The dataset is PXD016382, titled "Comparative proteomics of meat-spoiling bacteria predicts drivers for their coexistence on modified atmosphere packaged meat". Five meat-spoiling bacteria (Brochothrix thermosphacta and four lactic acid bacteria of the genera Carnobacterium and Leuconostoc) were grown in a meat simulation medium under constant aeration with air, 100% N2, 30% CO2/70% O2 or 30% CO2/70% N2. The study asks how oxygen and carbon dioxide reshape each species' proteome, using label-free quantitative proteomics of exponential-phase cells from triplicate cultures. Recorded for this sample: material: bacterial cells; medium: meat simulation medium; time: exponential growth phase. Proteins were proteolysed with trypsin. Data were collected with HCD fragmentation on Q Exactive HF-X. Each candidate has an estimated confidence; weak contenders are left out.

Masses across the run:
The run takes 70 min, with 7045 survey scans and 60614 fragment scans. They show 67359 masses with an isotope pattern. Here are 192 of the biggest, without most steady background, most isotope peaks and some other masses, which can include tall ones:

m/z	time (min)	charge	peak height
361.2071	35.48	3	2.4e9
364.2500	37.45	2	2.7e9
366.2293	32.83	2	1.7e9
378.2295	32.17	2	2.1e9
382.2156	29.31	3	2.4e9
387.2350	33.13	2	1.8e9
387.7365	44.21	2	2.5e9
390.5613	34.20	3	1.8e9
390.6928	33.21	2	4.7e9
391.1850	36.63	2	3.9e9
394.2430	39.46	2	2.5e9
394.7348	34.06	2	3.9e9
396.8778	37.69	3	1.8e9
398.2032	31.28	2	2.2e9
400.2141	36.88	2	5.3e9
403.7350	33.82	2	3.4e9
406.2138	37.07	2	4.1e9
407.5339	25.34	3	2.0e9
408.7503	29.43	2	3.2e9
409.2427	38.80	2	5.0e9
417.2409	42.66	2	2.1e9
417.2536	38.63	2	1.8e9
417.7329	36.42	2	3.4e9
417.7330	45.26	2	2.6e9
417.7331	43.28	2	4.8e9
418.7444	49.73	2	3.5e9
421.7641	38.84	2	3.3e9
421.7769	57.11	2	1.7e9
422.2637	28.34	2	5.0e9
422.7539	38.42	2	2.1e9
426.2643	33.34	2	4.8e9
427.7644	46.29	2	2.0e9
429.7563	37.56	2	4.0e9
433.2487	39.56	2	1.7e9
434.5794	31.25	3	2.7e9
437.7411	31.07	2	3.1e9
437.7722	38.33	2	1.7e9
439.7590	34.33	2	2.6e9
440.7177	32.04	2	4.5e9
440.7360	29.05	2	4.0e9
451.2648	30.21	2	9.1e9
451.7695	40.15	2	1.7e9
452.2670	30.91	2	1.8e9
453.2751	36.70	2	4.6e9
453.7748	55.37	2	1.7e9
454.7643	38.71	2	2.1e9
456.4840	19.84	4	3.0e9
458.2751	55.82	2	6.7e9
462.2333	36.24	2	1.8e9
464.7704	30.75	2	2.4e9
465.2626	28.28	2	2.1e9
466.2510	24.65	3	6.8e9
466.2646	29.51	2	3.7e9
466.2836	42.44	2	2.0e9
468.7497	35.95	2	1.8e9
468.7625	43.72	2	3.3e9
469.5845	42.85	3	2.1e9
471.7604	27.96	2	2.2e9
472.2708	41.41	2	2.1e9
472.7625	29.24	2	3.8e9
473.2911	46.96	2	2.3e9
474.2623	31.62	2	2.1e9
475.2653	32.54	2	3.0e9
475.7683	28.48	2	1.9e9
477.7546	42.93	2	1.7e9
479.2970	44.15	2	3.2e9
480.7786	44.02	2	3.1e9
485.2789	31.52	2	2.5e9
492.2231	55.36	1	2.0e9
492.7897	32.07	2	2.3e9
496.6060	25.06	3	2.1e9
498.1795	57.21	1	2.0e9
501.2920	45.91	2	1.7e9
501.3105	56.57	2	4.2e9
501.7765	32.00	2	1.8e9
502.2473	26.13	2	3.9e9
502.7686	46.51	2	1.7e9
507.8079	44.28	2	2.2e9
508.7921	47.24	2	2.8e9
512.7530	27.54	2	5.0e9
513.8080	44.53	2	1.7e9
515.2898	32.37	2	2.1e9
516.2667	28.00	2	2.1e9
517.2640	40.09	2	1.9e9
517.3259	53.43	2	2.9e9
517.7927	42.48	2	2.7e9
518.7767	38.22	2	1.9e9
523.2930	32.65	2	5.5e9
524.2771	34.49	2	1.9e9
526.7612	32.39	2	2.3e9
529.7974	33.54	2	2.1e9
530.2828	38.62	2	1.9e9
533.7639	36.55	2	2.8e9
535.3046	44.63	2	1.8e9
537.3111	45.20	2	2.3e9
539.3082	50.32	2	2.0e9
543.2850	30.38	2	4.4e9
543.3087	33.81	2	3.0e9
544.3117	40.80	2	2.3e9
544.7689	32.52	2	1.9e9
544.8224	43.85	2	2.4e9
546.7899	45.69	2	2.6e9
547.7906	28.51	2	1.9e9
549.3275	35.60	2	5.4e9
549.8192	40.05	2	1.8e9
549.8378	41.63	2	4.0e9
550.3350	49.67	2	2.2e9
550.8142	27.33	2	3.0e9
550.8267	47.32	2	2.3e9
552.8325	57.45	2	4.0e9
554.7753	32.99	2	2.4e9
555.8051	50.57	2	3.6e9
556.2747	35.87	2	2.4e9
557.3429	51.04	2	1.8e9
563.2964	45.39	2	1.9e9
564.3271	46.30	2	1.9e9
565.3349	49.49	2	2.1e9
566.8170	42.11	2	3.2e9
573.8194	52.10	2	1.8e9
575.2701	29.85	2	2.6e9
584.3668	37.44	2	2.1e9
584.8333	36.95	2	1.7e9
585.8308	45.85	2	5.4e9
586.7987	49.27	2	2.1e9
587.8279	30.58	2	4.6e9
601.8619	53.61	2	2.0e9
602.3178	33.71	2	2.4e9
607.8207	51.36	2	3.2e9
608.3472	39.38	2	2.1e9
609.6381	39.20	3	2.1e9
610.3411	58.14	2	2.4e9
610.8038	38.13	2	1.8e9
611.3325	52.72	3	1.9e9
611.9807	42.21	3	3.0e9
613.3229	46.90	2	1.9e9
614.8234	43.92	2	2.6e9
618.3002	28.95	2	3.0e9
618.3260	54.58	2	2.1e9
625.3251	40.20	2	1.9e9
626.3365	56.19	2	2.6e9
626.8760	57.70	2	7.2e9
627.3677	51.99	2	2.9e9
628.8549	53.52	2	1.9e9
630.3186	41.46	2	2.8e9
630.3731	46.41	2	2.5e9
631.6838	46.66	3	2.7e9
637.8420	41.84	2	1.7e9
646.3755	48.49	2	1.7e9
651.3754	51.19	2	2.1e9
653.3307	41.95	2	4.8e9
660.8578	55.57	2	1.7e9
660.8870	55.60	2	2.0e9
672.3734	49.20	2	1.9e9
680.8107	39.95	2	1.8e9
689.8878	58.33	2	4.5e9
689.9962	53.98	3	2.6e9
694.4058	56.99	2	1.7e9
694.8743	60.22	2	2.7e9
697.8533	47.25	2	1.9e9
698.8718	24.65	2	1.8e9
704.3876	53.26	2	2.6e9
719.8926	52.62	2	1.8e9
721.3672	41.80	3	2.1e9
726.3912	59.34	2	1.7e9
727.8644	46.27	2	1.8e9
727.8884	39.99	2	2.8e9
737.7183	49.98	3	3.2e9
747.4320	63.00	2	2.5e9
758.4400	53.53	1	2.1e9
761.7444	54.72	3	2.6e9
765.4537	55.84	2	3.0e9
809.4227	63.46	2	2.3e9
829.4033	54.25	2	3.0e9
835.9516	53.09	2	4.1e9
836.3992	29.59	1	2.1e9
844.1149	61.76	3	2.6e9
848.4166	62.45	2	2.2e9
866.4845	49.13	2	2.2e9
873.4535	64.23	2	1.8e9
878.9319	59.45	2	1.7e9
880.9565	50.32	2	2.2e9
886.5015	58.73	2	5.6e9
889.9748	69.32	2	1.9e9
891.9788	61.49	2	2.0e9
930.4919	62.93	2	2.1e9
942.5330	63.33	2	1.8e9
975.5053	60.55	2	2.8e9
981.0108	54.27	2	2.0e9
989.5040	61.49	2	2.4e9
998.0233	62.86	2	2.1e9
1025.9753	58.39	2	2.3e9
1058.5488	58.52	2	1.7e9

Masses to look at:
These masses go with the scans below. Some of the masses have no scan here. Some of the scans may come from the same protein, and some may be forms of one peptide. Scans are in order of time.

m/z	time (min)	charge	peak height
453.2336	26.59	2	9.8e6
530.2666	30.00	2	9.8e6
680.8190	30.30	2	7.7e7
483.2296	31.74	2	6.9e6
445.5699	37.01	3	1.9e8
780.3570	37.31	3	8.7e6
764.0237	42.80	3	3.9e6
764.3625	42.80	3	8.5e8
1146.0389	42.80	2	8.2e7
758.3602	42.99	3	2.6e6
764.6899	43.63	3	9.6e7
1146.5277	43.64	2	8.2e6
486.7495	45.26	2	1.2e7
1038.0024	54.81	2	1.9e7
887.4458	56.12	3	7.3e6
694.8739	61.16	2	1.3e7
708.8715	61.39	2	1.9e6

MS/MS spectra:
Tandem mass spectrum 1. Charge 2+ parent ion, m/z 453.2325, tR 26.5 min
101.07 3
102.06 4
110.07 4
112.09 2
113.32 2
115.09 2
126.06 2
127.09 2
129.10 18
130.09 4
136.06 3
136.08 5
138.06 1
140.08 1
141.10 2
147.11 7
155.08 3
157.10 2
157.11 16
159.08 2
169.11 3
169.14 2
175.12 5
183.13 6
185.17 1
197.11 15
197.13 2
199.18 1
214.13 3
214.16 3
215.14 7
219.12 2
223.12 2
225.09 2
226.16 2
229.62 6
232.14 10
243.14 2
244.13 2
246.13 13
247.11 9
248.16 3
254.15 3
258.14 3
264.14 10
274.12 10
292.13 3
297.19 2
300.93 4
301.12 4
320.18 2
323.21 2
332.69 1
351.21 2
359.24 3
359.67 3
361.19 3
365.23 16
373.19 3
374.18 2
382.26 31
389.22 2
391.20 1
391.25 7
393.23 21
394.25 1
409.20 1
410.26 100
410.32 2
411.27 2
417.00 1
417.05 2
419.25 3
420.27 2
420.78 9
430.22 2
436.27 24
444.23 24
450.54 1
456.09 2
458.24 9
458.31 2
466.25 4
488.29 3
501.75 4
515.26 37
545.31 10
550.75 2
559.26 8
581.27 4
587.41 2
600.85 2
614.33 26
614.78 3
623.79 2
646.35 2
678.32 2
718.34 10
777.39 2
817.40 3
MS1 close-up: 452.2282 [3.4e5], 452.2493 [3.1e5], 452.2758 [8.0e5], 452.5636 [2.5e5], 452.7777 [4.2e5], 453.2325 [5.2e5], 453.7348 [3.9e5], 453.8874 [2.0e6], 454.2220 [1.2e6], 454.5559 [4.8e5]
ID: QYVGPEGR, 0.99
Source protein: Phosphoketolase family protein (C122C_1576, A0A9Q3SWF7)
Assigned peaks:
- a1, 101.07
- E immonium, 102.06
- R-NH3 immonium, 112.09
- Y immonium, 136.08
- y1-H2O, 157.11
- y1, 175.12
- y2-H2O, 214.13
- y4^2, 229.62
- y2, 232.14
- internal VGP, 254.15
- y5^2, 258.14
- a2, 264.14
- b2-H2O, 274.12
- b2, 292.13
- y3, 361.19
- b3-H2O, 373.19
- b3-NH3, 374.18
- b3, 391.20
- b4-H2O, 430.22
- parent-H2O^2, 444.23
- y4, 458.24
- y5, 515.26
- y6, 614.33
- y7, 777.39

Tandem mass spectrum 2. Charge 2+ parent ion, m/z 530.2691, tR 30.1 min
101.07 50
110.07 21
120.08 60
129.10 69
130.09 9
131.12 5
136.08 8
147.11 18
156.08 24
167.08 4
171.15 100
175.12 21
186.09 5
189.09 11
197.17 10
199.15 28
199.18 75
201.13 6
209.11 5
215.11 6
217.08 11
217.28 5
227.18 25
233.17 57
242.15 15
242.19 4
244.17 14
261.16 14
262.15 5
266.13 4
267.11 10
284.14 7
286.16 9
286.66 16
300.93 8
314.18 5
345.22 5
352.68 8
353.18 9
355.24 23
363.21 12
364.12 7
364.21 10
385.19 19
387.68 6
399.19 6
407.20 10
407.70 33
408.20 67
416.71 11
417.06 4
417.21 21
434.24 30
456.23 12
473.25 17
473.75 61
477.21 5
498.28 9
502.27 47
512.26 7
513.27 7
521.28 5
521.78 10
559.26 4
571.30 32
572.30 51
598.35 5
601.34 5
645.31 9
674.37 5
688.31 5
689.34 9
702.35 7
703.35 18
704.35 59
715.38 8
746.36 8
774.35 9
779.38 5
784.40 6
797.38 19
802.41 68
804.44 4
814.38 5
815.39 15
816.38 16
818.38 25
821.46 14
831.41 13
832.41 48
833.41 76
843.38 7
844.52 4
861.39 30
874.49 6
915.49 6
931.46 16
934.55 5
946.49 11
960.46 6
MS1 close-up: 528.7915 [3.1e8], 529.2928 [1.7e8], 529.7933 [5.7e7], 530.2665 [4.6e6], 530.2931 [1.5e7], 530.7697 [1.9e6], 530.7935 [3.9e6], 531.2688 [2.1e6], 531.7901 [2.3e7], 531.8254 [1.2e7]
ID: VVDTM(ox)ITQH, 0.99
Source protein: Phosphoketolase family protein (C122C_1576, A0A9Q3SWF7)
Assigned peaks:
- Q immonium, 101.07
- H immonium, 110.07
- y1, 156.08
- a2, 171.15
- b2, 199.15
- y2-H2O, 266.13
- y2-NH3, 267.11
- y2, 284.14
- b3, 314.18
- y3, 385.19
- y4, 498.28
- y5, 645.31
- y6, 746.36
- y7-H2O, 843.38
- y7, 861.39
- y8, 960.46

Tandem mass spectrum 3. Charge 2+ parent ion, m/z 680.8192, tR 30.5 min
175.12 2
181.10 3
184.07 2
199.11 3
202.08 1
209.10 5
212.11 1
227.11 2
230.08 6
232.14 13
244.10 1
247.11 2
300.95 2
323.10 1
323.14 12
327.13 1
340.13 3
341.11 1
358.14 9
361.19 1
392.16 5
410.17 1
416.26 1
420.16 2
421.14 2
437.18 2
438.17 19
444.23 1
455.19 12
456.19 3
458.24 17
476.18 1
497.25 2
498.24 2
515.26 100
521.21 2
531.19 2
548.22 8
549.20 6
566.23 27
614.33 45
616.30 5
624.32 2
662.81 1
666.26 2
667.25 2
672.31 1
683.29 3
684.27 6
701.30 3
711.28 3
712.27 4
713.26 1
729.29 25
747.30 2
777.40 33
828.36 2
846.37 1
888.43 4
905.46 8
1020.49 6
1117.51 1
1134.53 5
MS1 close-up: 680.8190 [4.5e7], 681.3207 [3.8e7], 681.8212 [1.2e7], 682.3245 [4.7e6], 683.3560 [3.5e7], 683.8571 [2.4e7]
Compared with scan 1, the neutral mass is about 455.17 Da heavier. Shared peaks include that scan's y1, y2, y3, y4, y5, y6 and y7. Shifted by that mass: that scan's b2 to 747.30 (b6 here), b3 to 846.37 (b7 here).
ID: EPNDQYVGPEGR, 0.99
Source protein: Phosphoketolase family protein (C122C_1576, A0A9Q3SWF7)
Assigned peaks:
- y1, 175.12
- a2, 199.11
- internal ND-CO, 202.08
- b2-H2O, 209.10
- internal PN, 212.11
- b2, 227.11
- internal ND, 230.08
- y2, 232.14
- internal DQ, 244.10
- b3-H2O, 323.14
- internal PND, 327.13
- internal NDQ, 358.14
- y3, 361.19
- b4-H2O, 438.17
- y8-H2O^2, 444.23
- internal PNDQ, 455.19
- y4, 458.24
- y5-H2O, 497.25
- y5-NH3, 498.24
- y5, 515.26
- internal NDQY, 521.21
- b5-H2O, 566.23
- y6, 614.33
- y11^2, 616.30
- parent-NH3^2, 672.31
- b6-H2O, 729.29
- b6, 747.30
- y7, 777.40
- b7-H2O, 828.36
- b7, 846.37
- y8-NH3, 888.43
- y8, 905.46
- y9, 1020.49
- y10-NH3, 1117.51
- y10, 1134.53

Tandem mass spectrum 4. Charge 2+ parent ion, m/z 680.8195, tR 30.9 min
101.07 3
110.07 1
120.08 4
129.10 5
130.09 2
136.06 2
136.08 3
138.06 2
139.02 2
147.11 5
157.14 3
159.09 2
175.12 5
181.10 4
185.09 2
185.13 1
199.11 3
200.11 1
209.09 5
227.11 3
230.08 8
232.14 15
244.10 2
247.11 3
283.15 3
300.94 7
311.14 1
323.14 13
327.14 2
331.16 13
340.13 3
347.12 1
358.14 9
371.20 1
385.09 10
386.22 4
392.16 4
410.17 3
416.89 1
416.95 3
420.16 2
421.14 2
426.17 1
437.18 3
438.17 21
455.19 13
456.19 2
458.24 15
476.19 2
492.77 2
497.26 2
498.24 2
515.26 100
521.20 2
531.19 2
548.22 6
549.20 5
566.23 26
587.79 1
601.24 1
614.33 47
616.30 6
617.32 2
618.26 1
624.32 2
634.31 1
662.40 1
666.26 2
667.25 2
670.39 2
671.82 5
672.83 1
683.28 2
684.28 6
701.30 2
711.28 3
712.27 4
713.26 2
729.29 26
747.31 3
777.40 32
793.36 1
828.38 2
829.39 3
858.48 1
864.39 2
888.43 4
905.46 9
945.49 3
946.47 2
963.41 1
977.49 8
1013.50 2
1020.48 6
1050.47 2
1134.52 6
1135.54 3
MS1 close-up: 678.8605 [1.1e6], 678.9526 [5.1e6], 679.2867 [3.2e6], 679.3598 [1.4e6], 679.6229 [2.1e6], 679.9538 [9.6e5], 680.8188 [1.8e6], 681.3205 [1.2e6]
The same precursor as scan 3 and at about the same time. The peaks in common include that scan's y4, y5, y6, y7, y8, y9, y10 and y11^2.
ID: EPNDQYVGPEGR, 0.99
Source protein: Phosphoketolase family protein (C122C_1576, A0A9Q3SWF7)
Assigned peaks:
- Q immonium, 101.07
- Y immonium, 136.08
- y1, 175.12
- a2, 199.11
- b2-H2O, 209.09
- b2, 227.11
- internal ND, 230.08
- y2, 232.14
- internal DQ, 244.10
- b3-H2O, 323.14
- internal NDQ, 358.14
- b4-H2O, 438.17
- internal PNDQ, 455.19
- y4, 458.24
- y5-H2O, 497.26
- y5-NH3, 498.24
- y5, 515.26
- internal NDQY, 521.20
- b5-H2O, 566.23
- y6, 614.33
- y11^2, 616.30
- internal PNDQY, 618.26
- parent-H2O^2, 671.82
- b6-H2O, 729.29
- b6, 747.31
- y7, 777.40
- y8-NH3, 888.43
- y8, 905.46
- y9, 1020.48
- y10, 1134.52

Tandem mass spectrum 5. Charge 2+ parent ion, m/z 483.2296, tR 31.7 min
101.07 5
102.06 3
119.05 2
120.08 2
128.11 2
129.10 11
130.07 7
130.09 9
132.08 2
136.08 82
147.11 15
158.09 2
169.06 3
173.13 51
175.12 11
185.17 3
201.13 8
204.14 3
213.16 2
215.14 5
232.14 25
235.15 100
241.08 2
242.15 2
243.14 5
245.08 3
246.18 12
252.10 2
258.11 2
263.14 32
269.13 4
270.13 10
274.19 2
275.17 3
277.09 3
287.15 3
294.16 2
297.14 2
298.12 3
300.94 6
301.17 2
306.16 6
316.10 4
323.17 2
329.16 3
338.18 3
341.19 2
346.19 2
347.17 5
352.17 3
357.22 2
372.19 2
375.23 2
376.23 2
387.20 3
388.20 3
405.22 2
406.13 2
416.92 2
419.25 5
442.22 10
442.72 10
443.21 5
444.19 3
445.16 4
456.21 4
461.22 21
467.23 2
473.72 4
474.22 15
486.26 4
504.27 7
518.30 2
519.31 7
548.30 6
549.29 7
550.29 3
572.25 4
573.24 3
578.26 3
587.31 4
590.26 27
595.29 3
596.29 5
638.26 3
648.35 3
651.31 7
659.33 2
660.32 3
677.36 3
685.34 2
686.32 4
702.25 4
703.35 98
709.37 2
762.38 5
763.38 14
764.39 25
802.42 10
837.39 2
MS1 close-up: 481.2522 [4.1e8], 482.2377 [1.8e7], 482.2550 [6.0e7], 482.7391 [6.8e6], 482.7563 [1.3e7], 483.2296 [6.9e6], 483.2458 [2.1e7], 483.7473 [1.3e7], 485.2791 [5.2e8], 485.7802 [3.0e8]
ID: QWM(ox)EEVK, 0.90
Source protein: Phosphoketolase family protein (C122C_1576, A0A9Q3SWF7)
Assigned peaks:
- a1, 101.07
- E immonium, 102.06
- y1-H2O, 129.10
- y1-NH3, 130.09
- y1, 147.11
- y2, 246.18
- b2-H2O, 297.14
- b2-NH3, 298.12
- y3-H2O, 357.22
- y3, 375.23
- b3-NH3, 445.16
- parent-H2O^2, 474.22
- y4-H2O, 486.26
- y4, 504.27
- y5-CH4SO, 587.31
- y5, 651.31
- y6, 837.39

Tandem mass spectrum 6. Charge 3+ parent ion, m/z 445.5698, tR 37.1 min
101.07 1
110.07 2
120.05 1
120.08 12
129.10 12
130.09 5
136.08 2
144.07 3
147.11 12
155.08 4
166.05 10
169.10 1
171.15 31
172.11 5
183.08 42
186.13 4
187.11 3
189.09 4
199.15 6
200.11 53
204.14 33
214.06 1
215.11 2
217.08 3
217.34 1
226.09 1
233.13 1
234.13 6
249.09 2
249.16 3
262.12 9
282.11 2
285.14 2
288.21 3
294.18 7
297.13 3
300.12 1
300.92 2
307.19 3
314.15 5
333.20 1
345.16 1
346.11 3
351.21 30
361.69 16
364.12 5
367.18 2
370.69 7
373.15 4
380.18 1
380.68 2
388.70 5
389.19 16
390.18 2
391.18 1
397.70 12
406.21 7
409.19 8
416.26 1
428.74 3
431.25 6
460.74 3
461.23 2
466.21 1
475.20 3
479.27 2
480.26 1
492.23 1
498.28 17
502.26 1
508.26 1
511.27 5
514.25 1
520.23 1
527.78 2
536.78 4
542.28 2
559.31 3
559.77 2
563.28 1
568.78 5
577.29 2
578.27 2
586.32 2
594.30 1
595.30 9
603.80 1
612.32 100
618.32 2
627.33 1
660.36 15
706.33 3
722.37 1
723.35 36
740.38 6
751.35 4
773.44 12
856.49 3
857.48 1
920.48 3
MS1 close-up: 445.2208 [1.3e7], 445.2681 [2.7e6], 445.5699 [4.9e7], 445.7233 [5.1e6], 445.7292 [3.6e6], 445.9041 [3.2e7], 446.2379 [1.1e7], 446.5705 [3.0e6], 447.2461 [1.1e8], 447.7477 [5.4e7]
Compared with scan 2, the neutral mass is about 275.16 Da heavier. The peaks in common include scan 2's b2. Moved by the same mass: that scan's y1 to 431.25 (y3 here), y2 to 559.31 (y4 here), y3 to 660.36 (y5 here), y4 to 773.44 (y6 here), y5 to 920.48 (y7 here).
ID: VVDTM(ox)ITQHFK, 0.99
Source protein: Phosphoketolase family protein (C122C_1576, A0A9Q3SWF7)
Assigned peaks:
- Q immonium, 101.07
- H immonium, 110.07
- F immonium, 120.08
- y1-H2O, 129.10
- y1-NH3, 130.09
- y1, 147.11
- a2, 171.15
- b2, 199.15
- y2, 294.18
- y7-CH4SO^2, 428.74
- y3, 431.25
- y7^2, 460.74
- y8-CH4SO^2, 479.27
- y8-H2O^2, 502.26
- y8^2, 511.27
- y9-CH4SO^2, 536.78
- y4-NH3, 542.28
- y4, 559.31
- y9-H2O^2, 559.77
- y9^2, 568.78
- y10-CH4SO^2, 586.32
- y10^2, 618.32
- y5, 660.36
- y6, 773.44
- y7, 920.48

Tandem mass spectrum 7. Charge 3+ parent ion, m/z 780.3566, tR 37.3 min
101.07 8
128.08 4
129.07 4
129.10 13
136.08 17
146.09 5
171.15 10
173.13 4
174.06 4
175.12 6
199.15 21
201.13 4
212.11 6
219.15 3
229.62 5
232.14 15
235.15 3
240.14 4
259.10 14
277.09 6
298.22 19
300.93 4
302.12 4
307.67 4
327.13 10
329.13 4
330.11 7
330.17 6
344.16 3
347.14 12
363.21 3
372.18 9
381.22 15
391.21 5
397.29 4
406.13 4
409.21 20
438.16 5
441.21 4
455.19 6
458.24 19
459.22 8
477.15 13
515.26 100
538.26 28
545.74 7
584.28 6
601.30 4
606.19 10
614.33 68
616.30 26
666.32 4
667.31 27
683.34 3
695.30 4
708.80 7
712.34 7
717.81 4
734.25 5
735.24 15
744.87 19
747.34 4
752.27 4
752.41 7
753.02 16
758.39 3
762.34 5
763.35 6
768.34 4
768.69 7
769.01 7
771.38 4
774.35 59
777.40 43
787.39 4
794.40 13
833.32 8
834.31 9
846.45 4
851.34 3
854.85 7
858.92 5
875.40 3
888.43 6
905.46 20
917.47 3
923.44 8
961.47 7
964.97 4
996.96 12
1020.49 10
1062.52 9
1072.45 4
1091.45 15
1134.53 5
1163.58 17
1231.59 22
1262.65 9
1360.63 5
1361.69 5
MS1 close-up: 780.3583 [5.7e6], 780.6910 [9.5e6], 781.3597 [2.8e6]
Relative to scan 4, the neutral mass is about 978.42 Da heavier. The peaks in common include that scan's y4, y5, y6, y7, y8, y9, y10 and y11^2.
ID: QW(diox)M(ox)EEVKEPNDQYVGPEGR, 0.90
Source protein: Phosphoketolase family protein (C122C_1576, A0A9Q3SWF7)
Assigned peaks:
- a1, 101.07
- Y immonium, 136.08
- y1, 175.12
- internal PN, 212.11
- y4^2, 229.62
- y2, 232.14
- internal EE, 259.10
- internal M(ox)E, 277.09
- y6^2, 307.67
- internal PND, 327.13
- b2-H2O, 329.13
- b2-NH3, 330.11
- y3-NH3, 344.16
- b2, 347.14
- internal M(ox)EE, 406.13
- y4, 458.24
- b3-NH3, 477.15
- y5, 515.26
- b8-H2O^2, 545.74
- b4-NH3, 606.19
- y6, 614.33
- y11^2, 616.30
- b11-H2O^2, 708.80
- b11^2, 717.81
- b5-H2O, 734.25
- b5-NH3, 735.24
- y13^2, 744.87
- b5, 752.27
- parent-H2O^3, 774.35
- y7, 777.40
- y14^2, 794.40
- b6-H2O, 833.32
- b6-NH3, 834.31
- b6, 851.34
- b13-NH3^2, 854.85
- y15^2, 858.92
- y8-NH3, 888.43
- y8, 905.46
- y16^2, 923.44
- y17-CH4SO^2, 964.97
- y17^2, 996.96
- y9, 1020.49
- b8-NH3, 1091.45
- y10, 1134.53
- y11, 1231.59
- y12, 1360.63

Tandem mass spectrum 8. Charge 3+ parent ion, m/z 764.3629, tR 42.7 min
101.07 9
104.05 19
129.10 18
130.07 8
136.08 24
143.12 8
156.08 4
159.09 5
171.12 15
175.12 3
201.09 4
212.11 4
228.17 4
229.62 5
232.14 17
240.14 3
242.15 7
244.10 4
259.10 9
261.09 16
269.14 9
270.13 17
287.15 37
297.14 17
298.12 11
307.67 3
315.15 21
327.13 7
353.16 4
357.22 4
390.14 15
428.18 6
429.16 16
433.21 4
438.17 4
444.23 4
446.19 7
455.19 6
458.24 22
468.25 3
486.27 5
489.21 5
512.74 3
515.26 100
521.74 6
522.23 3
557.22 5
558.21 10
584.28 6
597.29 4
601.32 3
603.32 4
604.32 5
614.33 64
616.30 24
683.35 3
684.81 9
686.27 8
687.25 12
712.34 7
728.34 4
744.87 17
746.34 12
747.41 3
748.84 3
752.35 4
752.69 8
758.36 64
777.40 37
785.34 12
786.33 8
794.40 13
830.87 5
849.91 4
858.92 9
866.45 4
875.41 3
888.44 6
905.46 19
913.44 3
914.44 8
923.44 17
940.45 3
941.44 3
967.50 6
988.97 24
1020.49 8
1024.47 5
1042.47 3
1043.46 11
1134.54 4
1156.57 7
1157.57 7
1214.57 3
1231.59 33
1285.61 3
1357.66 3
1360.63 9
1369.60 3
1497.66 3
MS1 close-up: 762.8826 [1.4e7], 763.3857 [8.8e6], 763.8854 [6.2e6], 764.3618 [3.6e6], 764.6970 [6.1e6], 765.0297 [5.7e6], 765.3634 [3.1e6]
Compared with scan 4, this peptide measures about 930.44 Da heavier. The peaks in common include scan 4's y4, y5, y6, y7, y8, y9, y10 and y11^2.
ID: QWMEEVKEPNDQYVGPEGR, 0.99
Source protein: Phosphoketolase family protein (C122C_1576, A0A9Q3SWF7)
Assigned peaks:
- a1, 101.07
- M immonium, 104.05
- Y immonium, 136.08
- W immonium, 159.09
- y1, 175.12
- internal PN, 212.11
- internal VK, 228.17
- y4^2, 229.62
- y2, 232.14
- internal DQ, 244.10
- internal EE, 259.10
- internal ME, 261.09
- a2, 287.15
- b2-H2O, 297.14
- b2-NH3, 298.12
- y6^2, 307.67
- b2, 315.15
- internal PND, 327.13
- internal EVK, 357.22
- internal MEE, 390.14
- b3-H2O, 428.18
- b3-NH3, 429.16
- y8-H2O^2, 444.23
- b3, 446.19
- internal PNDQ, 455.19
- y4, 458.24
- internal MEEV, 489.21
- y5, 515.26
- b8-H2O^2, 521.74
- b8-NH3^2, 522.23
- b4-H2O, 557.22
- b4-NH3, 558.21
- y6, 614.33
- y11^2, 616.30
- b11-H2O^2, 684.81
- b5-H2O, 686.27
- b5-NH3, 687.25
- y13^2, 744.87
- b12-H2O^2, 748.84
- parent-H2O^3, 758.36
- y7, 777.40
- b6-H2O, 785.34
- y14^2, 794.40
- b13-NH3^2, 830.87
- y15-H2O^2, 849.91
- y15^2, 858.92
- y8-NH3, 888.44
- y8, 905.46
- b7-H2O, 913.44
- y16-H2O^2, 914.44
- y16^2, 923.44
- y17^2, 988.97
- y9, 1020.49
- b8-H2O, 1042.47
- b8-NH3, 1043.46
- y10, 1134.54
- y11-NH3, 1214.57
- y11, 1231.59
- y12, 1360.63
- b11-NH3, 1369.60
- b12-NH3, 1497.66

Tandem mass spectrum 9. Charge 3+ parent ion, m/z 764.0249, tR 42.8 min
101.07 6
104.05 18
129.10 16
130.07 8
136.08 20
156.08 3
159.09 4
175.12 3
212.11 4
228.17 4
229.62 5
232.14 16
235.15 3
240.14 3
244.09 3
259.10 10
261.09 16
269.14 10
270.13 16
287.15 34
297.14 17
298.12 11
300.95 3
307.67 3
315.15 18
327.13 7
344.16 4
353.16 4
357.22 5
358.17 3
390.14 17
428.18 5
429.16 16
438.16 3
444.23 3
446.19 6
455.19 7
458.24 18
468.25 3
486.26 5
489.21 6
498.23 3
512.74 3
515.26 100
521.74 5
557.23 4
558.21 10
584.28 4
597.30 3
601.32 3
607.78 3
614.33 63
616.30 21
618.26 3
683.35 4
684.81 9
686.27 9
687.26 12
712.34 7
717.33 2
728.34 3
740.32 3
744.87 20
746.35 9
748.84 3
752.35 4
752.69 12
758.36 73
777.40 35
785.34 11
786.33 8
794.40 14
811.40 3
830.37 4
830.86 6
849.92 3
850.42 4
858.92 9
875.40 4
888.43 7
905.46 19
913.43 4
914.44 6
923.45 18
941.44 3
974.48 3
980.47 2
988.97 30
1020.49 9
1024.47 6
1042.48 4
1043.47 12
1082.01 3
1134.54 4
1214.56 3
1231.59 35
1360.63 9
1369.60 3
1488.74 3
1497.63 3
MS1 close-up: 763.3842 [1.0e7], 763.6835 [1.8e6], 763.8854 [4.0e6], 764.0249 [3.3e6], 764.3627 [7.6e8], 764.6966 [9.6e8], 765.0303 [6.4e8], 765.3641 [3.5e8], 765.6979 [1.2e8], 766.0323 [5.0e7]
Compared with scan 8, the neutral mass is about 1.01 Da lighter. The peaks in common include that scan's y10, y11, y11^2, y12, y13^2, y14^2, y15^2 and y16^2.
ID: (pyro)-QWM(ox)EEVKEPNDQYVGPEGR, 0.90
Source protein: Phosphoketolase family protein (C122C_1576, A0A9Q3SWF7)
Assigned peaks:
- Q immonium, 101.07
- M immonium, 104.05
- Y immonium, 136.08
- W immonium, 159.09
- y1, 175.12
- internal PN, 212.11
- internal VK, 228.17
- y4^2, 229.62
- y2, 232.14
- internal DQ, 244.09
- internal EE, 259.10
- a2, 270.13
- b2, 298.12
- y6^2, 307.67
- internal PND, 327.13
- y3-NH3, 344.16
- internal EVK, 357.22
- y8-H2O^2, 444.23
- internal PNDQ, 455.19
- y4, 458.24
- internal EEVK, 486.26
- y5-NH3, 498.23
- y5, 515.26
- y6-NH3, 597.30
- y11-NH3^2, 607.78
- y6, 614.33
- y11^2, 616.30
- internal PNDQY, 618.26
- internal PNDQYV, 717.33
- y13^2, 744.87
- y7, 777.40
- y14^2, 794.40
- y15-H2O^2, 849.92
- y15-NH3^2, 850.42
- y15^2, 858.92
- y8-NH3, 888.43
- y8, 905.46
- y16-H2O^2, 914.44
- y16^2, 923.45
- y9, 1020.49
- y10, 1134.54
- y11-NH3, 1214.56
- y11, 1231.59
- y12, 1360.63

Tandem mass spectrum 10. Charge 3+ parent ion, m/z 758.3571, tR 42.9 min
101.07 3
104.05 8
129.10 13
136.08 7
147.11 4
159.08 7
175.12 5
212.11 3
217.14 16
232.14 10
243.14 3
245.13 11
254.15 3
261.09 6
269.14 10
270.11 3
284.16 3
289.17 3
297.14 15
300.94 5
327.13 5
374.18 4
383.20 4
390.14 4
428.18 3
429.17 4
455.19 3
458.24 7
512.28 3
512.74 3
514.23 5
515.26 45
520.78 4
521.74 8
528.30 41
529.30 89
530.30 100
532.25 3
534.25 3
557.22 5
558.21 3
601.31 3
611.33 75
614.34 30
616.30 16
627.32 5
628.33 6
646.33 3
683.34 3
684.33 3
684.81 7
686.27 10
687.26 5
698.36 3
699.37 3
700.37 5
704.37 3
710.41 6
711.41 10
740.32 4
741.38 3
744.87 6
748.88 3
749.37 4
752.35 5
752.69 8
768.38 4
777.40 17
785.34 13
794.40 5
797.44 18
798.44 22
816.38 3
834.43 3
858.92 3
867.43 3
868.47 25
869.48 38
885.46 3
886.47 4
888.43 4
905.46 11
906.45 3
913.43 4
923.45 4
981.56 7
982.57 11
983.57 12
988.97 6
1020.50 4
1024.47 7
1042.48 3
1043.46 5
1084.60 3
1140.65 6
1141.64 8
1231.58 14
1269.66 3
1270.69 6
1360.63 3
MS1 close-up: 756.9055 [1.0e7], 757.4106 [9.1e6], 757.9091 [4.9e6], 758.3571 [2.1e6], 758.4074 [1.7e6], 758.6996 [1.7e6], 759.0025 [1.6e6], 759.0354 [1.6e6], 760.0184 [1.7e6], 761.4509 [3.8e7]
ID: unassigned

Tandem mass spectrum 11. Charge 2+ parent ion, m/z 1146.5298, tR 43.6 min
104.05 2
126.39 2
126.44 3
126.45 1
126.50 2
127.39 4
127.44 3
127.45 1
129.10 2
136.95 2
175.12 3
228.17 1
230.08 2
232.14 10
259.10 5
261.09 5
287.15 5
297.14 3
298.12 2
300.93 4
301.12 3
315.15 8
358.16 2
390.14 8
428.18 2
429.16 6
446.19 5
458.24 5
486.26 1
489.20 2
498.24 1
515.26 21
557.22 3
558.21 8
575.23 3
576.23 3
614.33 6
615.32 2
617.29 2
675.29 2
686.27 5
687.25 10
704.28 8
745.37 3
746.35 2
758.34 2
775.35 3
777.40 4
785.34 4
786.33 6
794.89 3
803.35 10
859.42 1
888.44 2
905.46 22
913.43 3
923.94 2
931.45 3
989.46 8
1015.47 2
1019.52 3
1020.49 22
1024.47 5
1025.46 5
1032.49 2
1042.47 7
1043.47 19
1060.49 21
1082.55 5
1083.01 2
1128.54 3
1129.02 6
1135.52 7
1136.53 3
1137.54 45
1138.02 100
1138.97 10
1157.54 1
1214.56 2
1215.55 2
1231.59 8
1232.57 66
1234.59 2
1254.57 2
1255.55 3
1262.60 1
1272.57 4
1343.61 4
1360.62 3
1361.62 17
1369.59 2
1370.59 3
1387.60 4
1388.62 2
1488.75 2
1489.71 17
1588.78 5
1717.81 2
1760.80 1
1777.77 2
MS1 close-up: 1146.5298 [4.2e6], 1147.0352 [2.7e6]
Compared with scan 8, the neutral mass is about 0.98 Da heavier. The peaks in common include that scan's y1, y2, y4, y5, y6, y7, y8 and y9. Moved by the same mass, divided by the ion's charge: scan 8's y10 to 1135.52, y11 to 1232.57, y12 to 1361.62, y14^2 to 794.89, y15^2 to 859.42.
ID: QWMEEVKEPN(deam)DQYVGPEGR, 0.99
Source protein: Phosphoketolase family protein (C122C_1576, A0A9Q3SWF7)
Assigned peaks:
- M immonium, 104.05
- y1, 175.12
- y2, 232.14
- internal EE, 259.10
- internal ME, 261.09
- a2, 287.15
- b2-H2O, 297.14
- b2-NH3, 298.12
- b2, 315.15
- internal EEV, 358.16
- internal MEE, 390.14
- b3-H2O, 428.18
- b3-NH3, 429.16
- b3, 446.19
- y4, 458.24
- internal EEVK, 486.26
- internal MEEV, 489.20
- y5-NH3, 498.24
- y5, 515.26
- b4-H2O, 557.22
- b4-NH3, 558.21
- b4, 575.23
- y6, 614.33
- b5-H2O, 686.27
- b5-NH3, 687.25
- b5, 704.28
- b12^2, 758.34
- a6, 775.35
- y7, 777.40
- b6-H2O, 785.34
- b6-NH3, 786.33
- y14^2, 794.89
- b6, 803.35
- y15^2, 859.42
- y8-NH3, 888.44
- y8, 905.46
- b7-H2O, 913.43
- y16^2, 923.94
- b7, 931.45
- y17^2, 989.46
- y9, 1020.49
- a8, 1032.49
- b8-H2O, 1042.47
- b8-NH3, 1043.47
- b8, 1060.49
- y10, 1135.52
- parent-NH3^2, 1138.02
- b9, 1157.54
- y11-H2O, 1214.56
- y11-NH3, 1215.55
- y11, 1232.57
- b10-H2O, 1254.57
- b10-NH3, 1255.55
- b10, 1272.57
- y12-H2O, 1343.61
- y12, 1361.62
- b11-H2O, 1369.59
- b11, 1387.60
- y13, 1489.71
- y14, 1588.78
- y15, 1717.81

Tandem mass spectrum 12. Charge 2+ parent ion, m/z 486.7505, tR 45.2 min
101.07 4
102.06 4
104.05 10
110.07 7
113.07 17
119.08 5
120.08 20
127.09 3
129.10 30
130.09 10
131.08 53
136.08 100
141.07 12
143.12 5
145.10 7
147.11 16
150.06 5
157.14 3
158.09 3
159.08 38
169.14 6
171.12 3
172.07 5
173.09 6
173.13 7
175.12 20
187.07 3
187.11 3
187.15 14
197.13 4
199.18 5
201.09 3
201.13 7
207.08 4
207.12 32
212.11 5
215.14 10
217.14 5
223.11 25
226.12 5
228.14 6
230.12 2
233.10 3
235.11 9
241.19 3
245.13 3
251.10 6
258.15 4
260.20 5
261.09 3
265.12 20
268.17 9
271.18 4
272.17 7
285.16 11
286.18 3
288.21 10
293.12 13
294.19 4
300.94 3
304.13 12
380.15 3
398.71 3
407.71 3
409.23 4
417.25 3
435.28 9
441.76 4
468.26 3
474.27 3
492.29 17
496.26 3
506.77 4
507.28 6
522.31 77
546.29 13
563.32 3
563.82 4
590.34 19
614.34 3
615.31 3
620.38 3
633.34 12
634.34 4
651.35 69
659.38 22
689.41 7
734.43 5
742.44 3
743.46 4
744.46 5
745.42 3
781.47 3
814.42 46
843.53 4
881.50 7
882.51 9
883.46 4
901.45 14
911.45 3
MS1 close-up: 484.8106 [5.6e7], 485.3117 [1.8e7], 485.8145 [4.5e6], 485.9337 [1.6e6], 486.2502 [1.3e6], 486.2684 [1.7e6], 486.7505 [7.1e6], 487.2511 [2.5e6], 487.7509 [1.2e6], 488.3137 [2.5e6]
ID: ASYESFLR, 0.99
Source protein: Phosphoketolase family protein (C122C_1576, A0A9Q3SWF7)
Assigned peaks:
- E immonium, 102.06
- F immonium, 120.08
- a2, 131.08
- Y immonium, 136.08
- b2-H2O, 141.07
- y1-NH3, 158.09
- b2, 159.08
- y1, 175.12
- internal SF-CO, 207.12
- internal SF, 235.11
- internal YE-CO, 265.12
- y2-NH3, 271.18
- y2, 288.21
- internal YE, 293.12
- b3-H2O, 304.13
- internal SYE, 380.15
- y6-H2O^2, 398.71
- y6^2, 407.71
- y3, 435.28
- y4, 522.31
- y5-H2O, 633.34
- y5, 651.35
- y6, 814.42
- y7, 901.45

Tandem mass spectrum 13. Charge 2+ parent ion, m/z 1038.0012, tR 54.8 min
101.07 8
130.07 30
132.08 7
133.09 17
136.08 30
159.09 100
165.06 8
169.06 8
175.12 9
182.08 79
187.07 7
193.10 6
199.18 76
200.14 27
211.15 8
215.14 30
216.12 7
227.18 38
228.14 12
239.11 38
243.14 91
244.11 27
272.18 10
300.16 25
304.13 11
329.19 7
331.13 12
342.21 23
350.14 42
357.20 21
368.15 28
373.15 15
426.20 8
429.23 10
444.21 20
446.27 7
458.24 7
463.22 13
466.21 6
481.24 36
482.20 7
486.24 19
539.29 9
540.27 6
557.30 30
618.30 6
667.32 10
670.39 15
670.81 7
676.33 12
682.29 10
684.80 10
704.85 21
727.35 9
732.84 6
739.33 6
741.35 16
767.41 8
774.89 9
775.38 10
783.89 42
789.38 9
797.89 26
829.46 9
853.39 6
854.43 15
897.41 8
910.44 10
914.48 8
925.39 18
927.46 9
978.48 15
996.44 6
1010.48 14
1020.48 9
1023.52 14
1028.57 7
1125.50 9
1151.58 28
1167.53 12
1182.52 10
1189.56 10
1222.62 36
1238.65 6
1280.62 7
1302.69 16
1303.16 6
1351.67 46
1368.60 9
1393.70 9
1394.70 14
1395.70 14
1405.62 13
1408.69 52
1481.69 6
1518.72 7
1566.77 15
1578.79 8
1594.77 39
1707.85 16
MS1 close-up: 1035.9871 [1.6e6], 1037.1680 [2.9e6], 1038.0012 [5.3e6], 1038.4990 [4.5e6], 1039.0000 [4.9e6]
ID: IIDSQLSEHQAEGWLEGY, 0.99
Source protein: Phosphoketolase family protein (C122C_1576, A0A9Q3SWF7)
Assigned peaks:
- Q immonium, 101.07
- Y immonium, 136.08
- W immonium, 159.09
- internal EG-H2O, 169.06
- y1, 182.08
- internal EG, 187.07
- a2, 199.18
- internal LE-CO, 215.14
- internal GW-CO, 216.12
- b2, 227.18
- y2, 239.11
- internal LE, 243.14
- internal GW, 244.11
- internal LEG, 300.16
- internal SQL, 329.19
- internal DSQ, 331.13
- b3, 342.21
- y3-H2O, 350.14
- internal GWL, 357.20
- y3, 368.15
- internal EGW, 373.15
- internal IDSQ, 444.21
- y4-H2O, 463.22
- internal EHQA, 466.21
- y4, 481.24
- internal EGWL, 486.24
- b5-H2O, 539.29
- b5-NH3, 540.27
- b5, 557.30
- y5, 667.32
- b6, 670.39
- b12^2, 676.33
- b13^2, 704.85
- b14-NH3^2, 789.38
- b14^2, 797.89
- y7, 853.39
- b15^2, 854.43
- b16-NH3^2, 910.44
- b9, 1023.52
- b10, 1151.58
- b11, 1222.62
- b12, 1351.67
- y12, 1405.62
- b13, 1408.69
- y13, 1518.72
- a14, 1566.77
- b14, 1594.77
- b15, 1707.85

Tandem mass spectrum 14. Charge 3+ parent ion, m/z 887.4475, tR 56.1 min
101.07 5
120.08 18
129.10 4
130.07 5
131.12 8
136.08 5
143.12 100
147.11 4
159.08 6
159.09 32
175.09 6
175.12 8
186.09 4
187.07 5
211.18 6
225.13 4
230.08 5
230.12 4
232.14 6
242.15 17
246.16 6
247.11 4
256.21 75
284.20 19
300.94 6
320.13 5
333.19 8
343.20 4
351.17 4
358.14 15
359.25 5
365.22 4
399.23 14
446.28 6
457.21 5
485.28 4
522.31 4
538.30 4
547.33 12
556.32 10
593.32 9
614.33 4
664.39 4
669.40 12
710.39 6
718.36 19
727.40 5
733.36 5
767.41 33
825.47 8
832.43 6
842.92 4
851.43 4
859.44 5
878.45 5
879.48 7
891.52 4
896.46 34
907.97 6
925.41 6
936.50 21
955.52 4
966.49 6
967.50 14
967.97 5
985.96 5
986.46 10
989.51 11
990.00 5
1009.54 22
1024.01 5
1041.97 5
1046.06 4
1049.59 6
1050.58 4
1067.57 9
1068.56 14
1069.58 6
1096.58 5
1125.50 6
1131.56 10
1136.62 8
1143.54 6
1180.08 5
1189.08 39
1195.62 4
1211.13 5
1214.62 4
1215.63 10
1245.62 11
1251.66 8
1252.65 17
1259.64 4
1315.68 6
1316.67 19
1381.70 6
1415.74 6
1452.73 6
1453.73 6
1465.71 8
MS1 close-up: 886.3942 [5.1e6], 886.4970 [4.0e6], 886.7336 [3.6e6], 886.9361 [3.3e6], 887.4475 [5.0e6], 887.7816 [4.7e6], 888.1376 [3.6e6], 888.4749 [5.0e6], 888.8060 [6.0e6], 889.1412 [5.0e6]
ID: (cam)-IIDSQLSEHQAEGWLEGYTLTGR, 0.85
Source protein: Phosphoketolase family protein (C122C_1576, A0A9Q3SWF7)
Assigned peaks:
- Q immonium, 101.07
- Y immonium, 136.08
- a1, 143.12
- internal TG, 159.08
- W immonium, 159.09
- y1, 175.12
- internal EG, 187.07
- y2, 232.14
- internal QL, 242.15
- a2, 256.21
- b2, 284.20
- y3, 333.19
- b3, 399.23
- y4, 446.28
- y5, 547.33
- b5, 614.33
- y6, 710.39
- y13-NH3^2, 718.36
- b6, 727.40
- b13^2, 733.36
- y7, 767.41
- y15^2, 859.44
- y8-H2O, 878.45
- y8, 896.46
- y9, 1009.54
- y18^2, 1024.01
- y20^2, 1131.56
- y21^2, 1189.08
- y10, 1195.62
- y22^2, 1245.62
- y11, 1252.65
- y12, 1381.70
- y13, 1452.73
- y13 iso1, 1453.73
- b13, 1465.71

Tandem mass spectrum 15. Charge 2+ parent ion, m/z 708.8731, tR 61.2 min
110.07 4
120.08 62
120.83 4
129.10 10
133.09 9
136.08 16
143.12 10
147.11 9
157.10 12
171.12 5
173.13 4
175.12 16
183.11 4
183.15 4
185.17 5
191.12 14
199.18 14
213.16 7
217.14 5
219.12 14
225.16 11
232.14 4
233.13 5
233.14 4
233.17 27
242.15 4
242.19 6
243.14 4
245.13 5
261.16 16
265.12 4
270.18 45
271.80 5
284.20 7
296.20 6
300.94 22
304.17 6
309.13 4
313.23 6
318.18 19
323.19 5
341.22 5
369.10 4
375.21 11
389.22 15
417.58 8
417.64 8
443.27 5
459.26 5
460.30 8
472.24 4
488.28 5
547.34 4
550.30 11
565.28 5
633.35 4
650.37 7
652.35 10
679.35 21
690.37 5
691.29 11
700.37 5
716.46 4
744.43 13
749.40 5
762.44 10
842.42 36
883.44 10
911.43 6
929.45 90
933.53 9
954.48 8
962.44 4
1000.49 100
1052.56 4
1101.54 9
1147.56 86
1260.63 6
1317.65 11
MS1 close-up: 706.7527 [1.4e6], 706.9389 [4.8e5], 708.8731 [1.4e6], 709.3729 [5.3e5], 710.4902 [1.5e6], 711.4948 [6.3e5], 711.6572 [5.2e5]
ID: VGIFASYES(fo)FLR, 0.85
Source protein: Phosphoketolase family protein (C122C_1576, A0A9Q3SWF7)
Assigned peaks:
- F immonium, 120.08
- a2, 129.10
- Y immonium, 136.08
- internal GI-CO, 143.12
- b2, 157.10
- internal GI, 171.12
- y1, 175.12
- internal FA-CO, 191.12
- internal FA, 219.12
- internal IF-CO, 233.17
- a3, 242.19
- internal IF, 261.16
- b3, 270.18
- internal GIF, 318.18
- internal GIFA, 389.22
- y4, 550.30
- y9-H2O^2, 565.28
- y5, 679.35
- y6, 842.42
- y7-H2O, 911.43
- y7, 929.45
- y8, 1000.49
- y9, 1147.56
- y10, 1260.63
- y11, 1317.65

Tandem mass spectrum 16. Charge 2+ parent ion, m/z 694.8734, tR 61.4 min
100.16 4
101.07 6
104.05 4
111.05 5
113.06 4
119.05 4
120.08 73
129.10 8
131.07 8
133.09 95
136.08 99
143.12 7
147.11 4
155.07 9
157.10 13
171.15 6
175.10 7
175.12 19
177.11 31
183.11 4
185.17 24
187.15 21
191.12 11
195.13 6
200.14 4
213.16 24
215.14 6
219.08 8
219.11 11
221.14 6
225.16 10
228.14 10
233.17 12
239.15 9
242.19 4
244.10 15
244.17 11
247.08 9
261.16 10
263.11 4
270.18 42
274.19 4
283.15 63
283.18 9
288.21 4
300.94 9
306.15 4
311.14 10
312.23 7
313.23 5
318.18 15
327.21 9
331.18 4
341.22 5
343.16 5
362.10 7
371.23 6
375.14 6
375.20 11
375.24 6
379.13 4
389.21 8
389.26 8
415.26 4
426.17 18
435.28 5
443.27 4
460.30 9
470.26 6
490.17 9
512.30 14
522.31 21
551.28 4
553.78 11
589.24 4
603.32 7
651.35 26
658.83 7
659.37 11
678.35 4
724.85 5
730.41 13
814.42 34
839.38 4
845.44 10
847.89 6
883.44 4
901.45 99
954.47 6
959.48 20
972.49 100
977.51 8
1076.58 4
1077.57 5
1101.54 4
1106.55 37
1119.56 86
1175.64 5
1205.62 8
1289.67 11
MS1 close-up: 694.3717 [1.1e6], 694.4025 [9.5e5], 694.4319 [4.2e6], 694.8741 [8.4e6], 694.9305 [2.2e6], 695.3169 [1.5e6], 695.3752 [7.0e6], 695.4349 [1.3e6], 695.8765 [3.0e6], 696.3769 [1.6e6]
Against scan 15, this peptide measures about 28.00 Da lighter. The peaks in common include that scan's b2, b3 and y1. Shifted by that mass: that scan's y4 to 522.31, y5 to 651.35, y6 to 814.42, y7 to 901.45, y8 to 972.49.
ID: VGIFASYESFLR, 0.99
Source protein: Phosphoketolase family protein (C122C_1576, A0A9Q3SWF7)
Assigned peaks:
- F immonium, 120.08
- a2, 129.10
- Y immonium, 136.08
- b2, 157.10
- y1, 175.12
- internal FA-CO, 191.12
- internal FA, 219.11
- internal IF-CO, 233.17
- a3, 242.19
- internal IF, 261.16
- b3, 270.18
- y2, 288.21
- internal FAS, 306.15
- internal GIF, 318.18
- y3, 435.28
- y4, 522.31
- y9-H2O^2, 551.28
- y5, 651.35
- y6, 814.42
- y7-H2O, 883.44
- y7, 901.45
- b9, 954.47
- y8, 972.49
- b10, 1101.54
- y9, 1119.56
- y11, 1289.67

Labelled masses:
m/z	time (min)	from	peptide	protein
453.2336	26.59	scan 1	QYVGPEGR	Phosphoketolase family protein (A0A9Q3SWF7)
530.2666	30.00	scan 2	VVDTM(ox)ITQH	Phosphoketolase family protein (A0A9Q3SWF7)
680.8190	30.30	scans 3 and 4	EPNDQYVGPEGR	Phosphoketolase family protein (A0A9Q3SWF7)
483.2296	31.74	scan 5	QWM(ox)EEVK	Phosphoketolase family protein (A0A9Q3SWF7)
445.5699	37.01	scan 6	VVDTM(ox)ITQHFK	Phosphoketolase family protein (A0A9Q3SWF7)
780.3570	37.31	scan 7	QW(diox)M(ox)EEVKEPNDQYVGPEGR	Phosphoketolase family protein (A0A9Q3SWF7)
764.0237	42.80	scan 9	(pyro)-QWM(ox)EEVKEPNDQYVGPEGR	Phosphoketolase family protein (A0A9Q3SWF7)
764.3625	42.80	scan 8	QWMEEVKEPNDQYVGPEGR	Phosphoketolase family protein (A0A9Q3SWF7)
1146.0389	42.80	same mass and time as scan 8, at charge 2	QWMEEVKEPNDQYVGPEGR	Phosphoketolase family protein (A0A9Q3SWF7)
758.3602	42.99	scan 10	unlabelled	-
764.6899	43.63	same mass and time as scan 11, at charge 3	QWMEEVKEPN(deam)DQYVGPEGR	Phosphoketolase family protein (A0A9Q3SWF7)
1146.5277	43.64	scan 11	QWMEEVKEPN(deam)DQYVGPEGR	Phosphoketolase family protein (A0A9Q3SWF7)
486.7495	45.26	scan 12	ASYESFLR	Phosphoketolase family protein (A0A9Q3SWF7)
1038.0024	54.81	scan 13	IIDSQLSEHQAEGWLEGY	Phosphoketolase family protein (A0A9Q3SWF7)
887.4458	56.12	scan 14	(cam)-IIDSQLSEHQAEGWLEGYTLTGR	Phosphoketolase family protein (A0A9Q3SWF7)
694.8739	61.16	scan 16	VGIFASYESFLR	Phosphoketolase family protein (A0A9Q3SWF7)
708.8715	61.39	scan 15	VGIFASYES(fo)FLR	Phosphoketolase family protein (A0A9Q3SWF7)

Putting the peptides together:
- Scans 1, 2, 3, 4, 5, 6, 7, 8, 9, 11, 12, 13, 14, 15 and 16: 10 peptides of Phosphoketolase family protein (C122C_1576, A0A9Q3SWF7). These scans cover residues 456-520 of its 817 residues.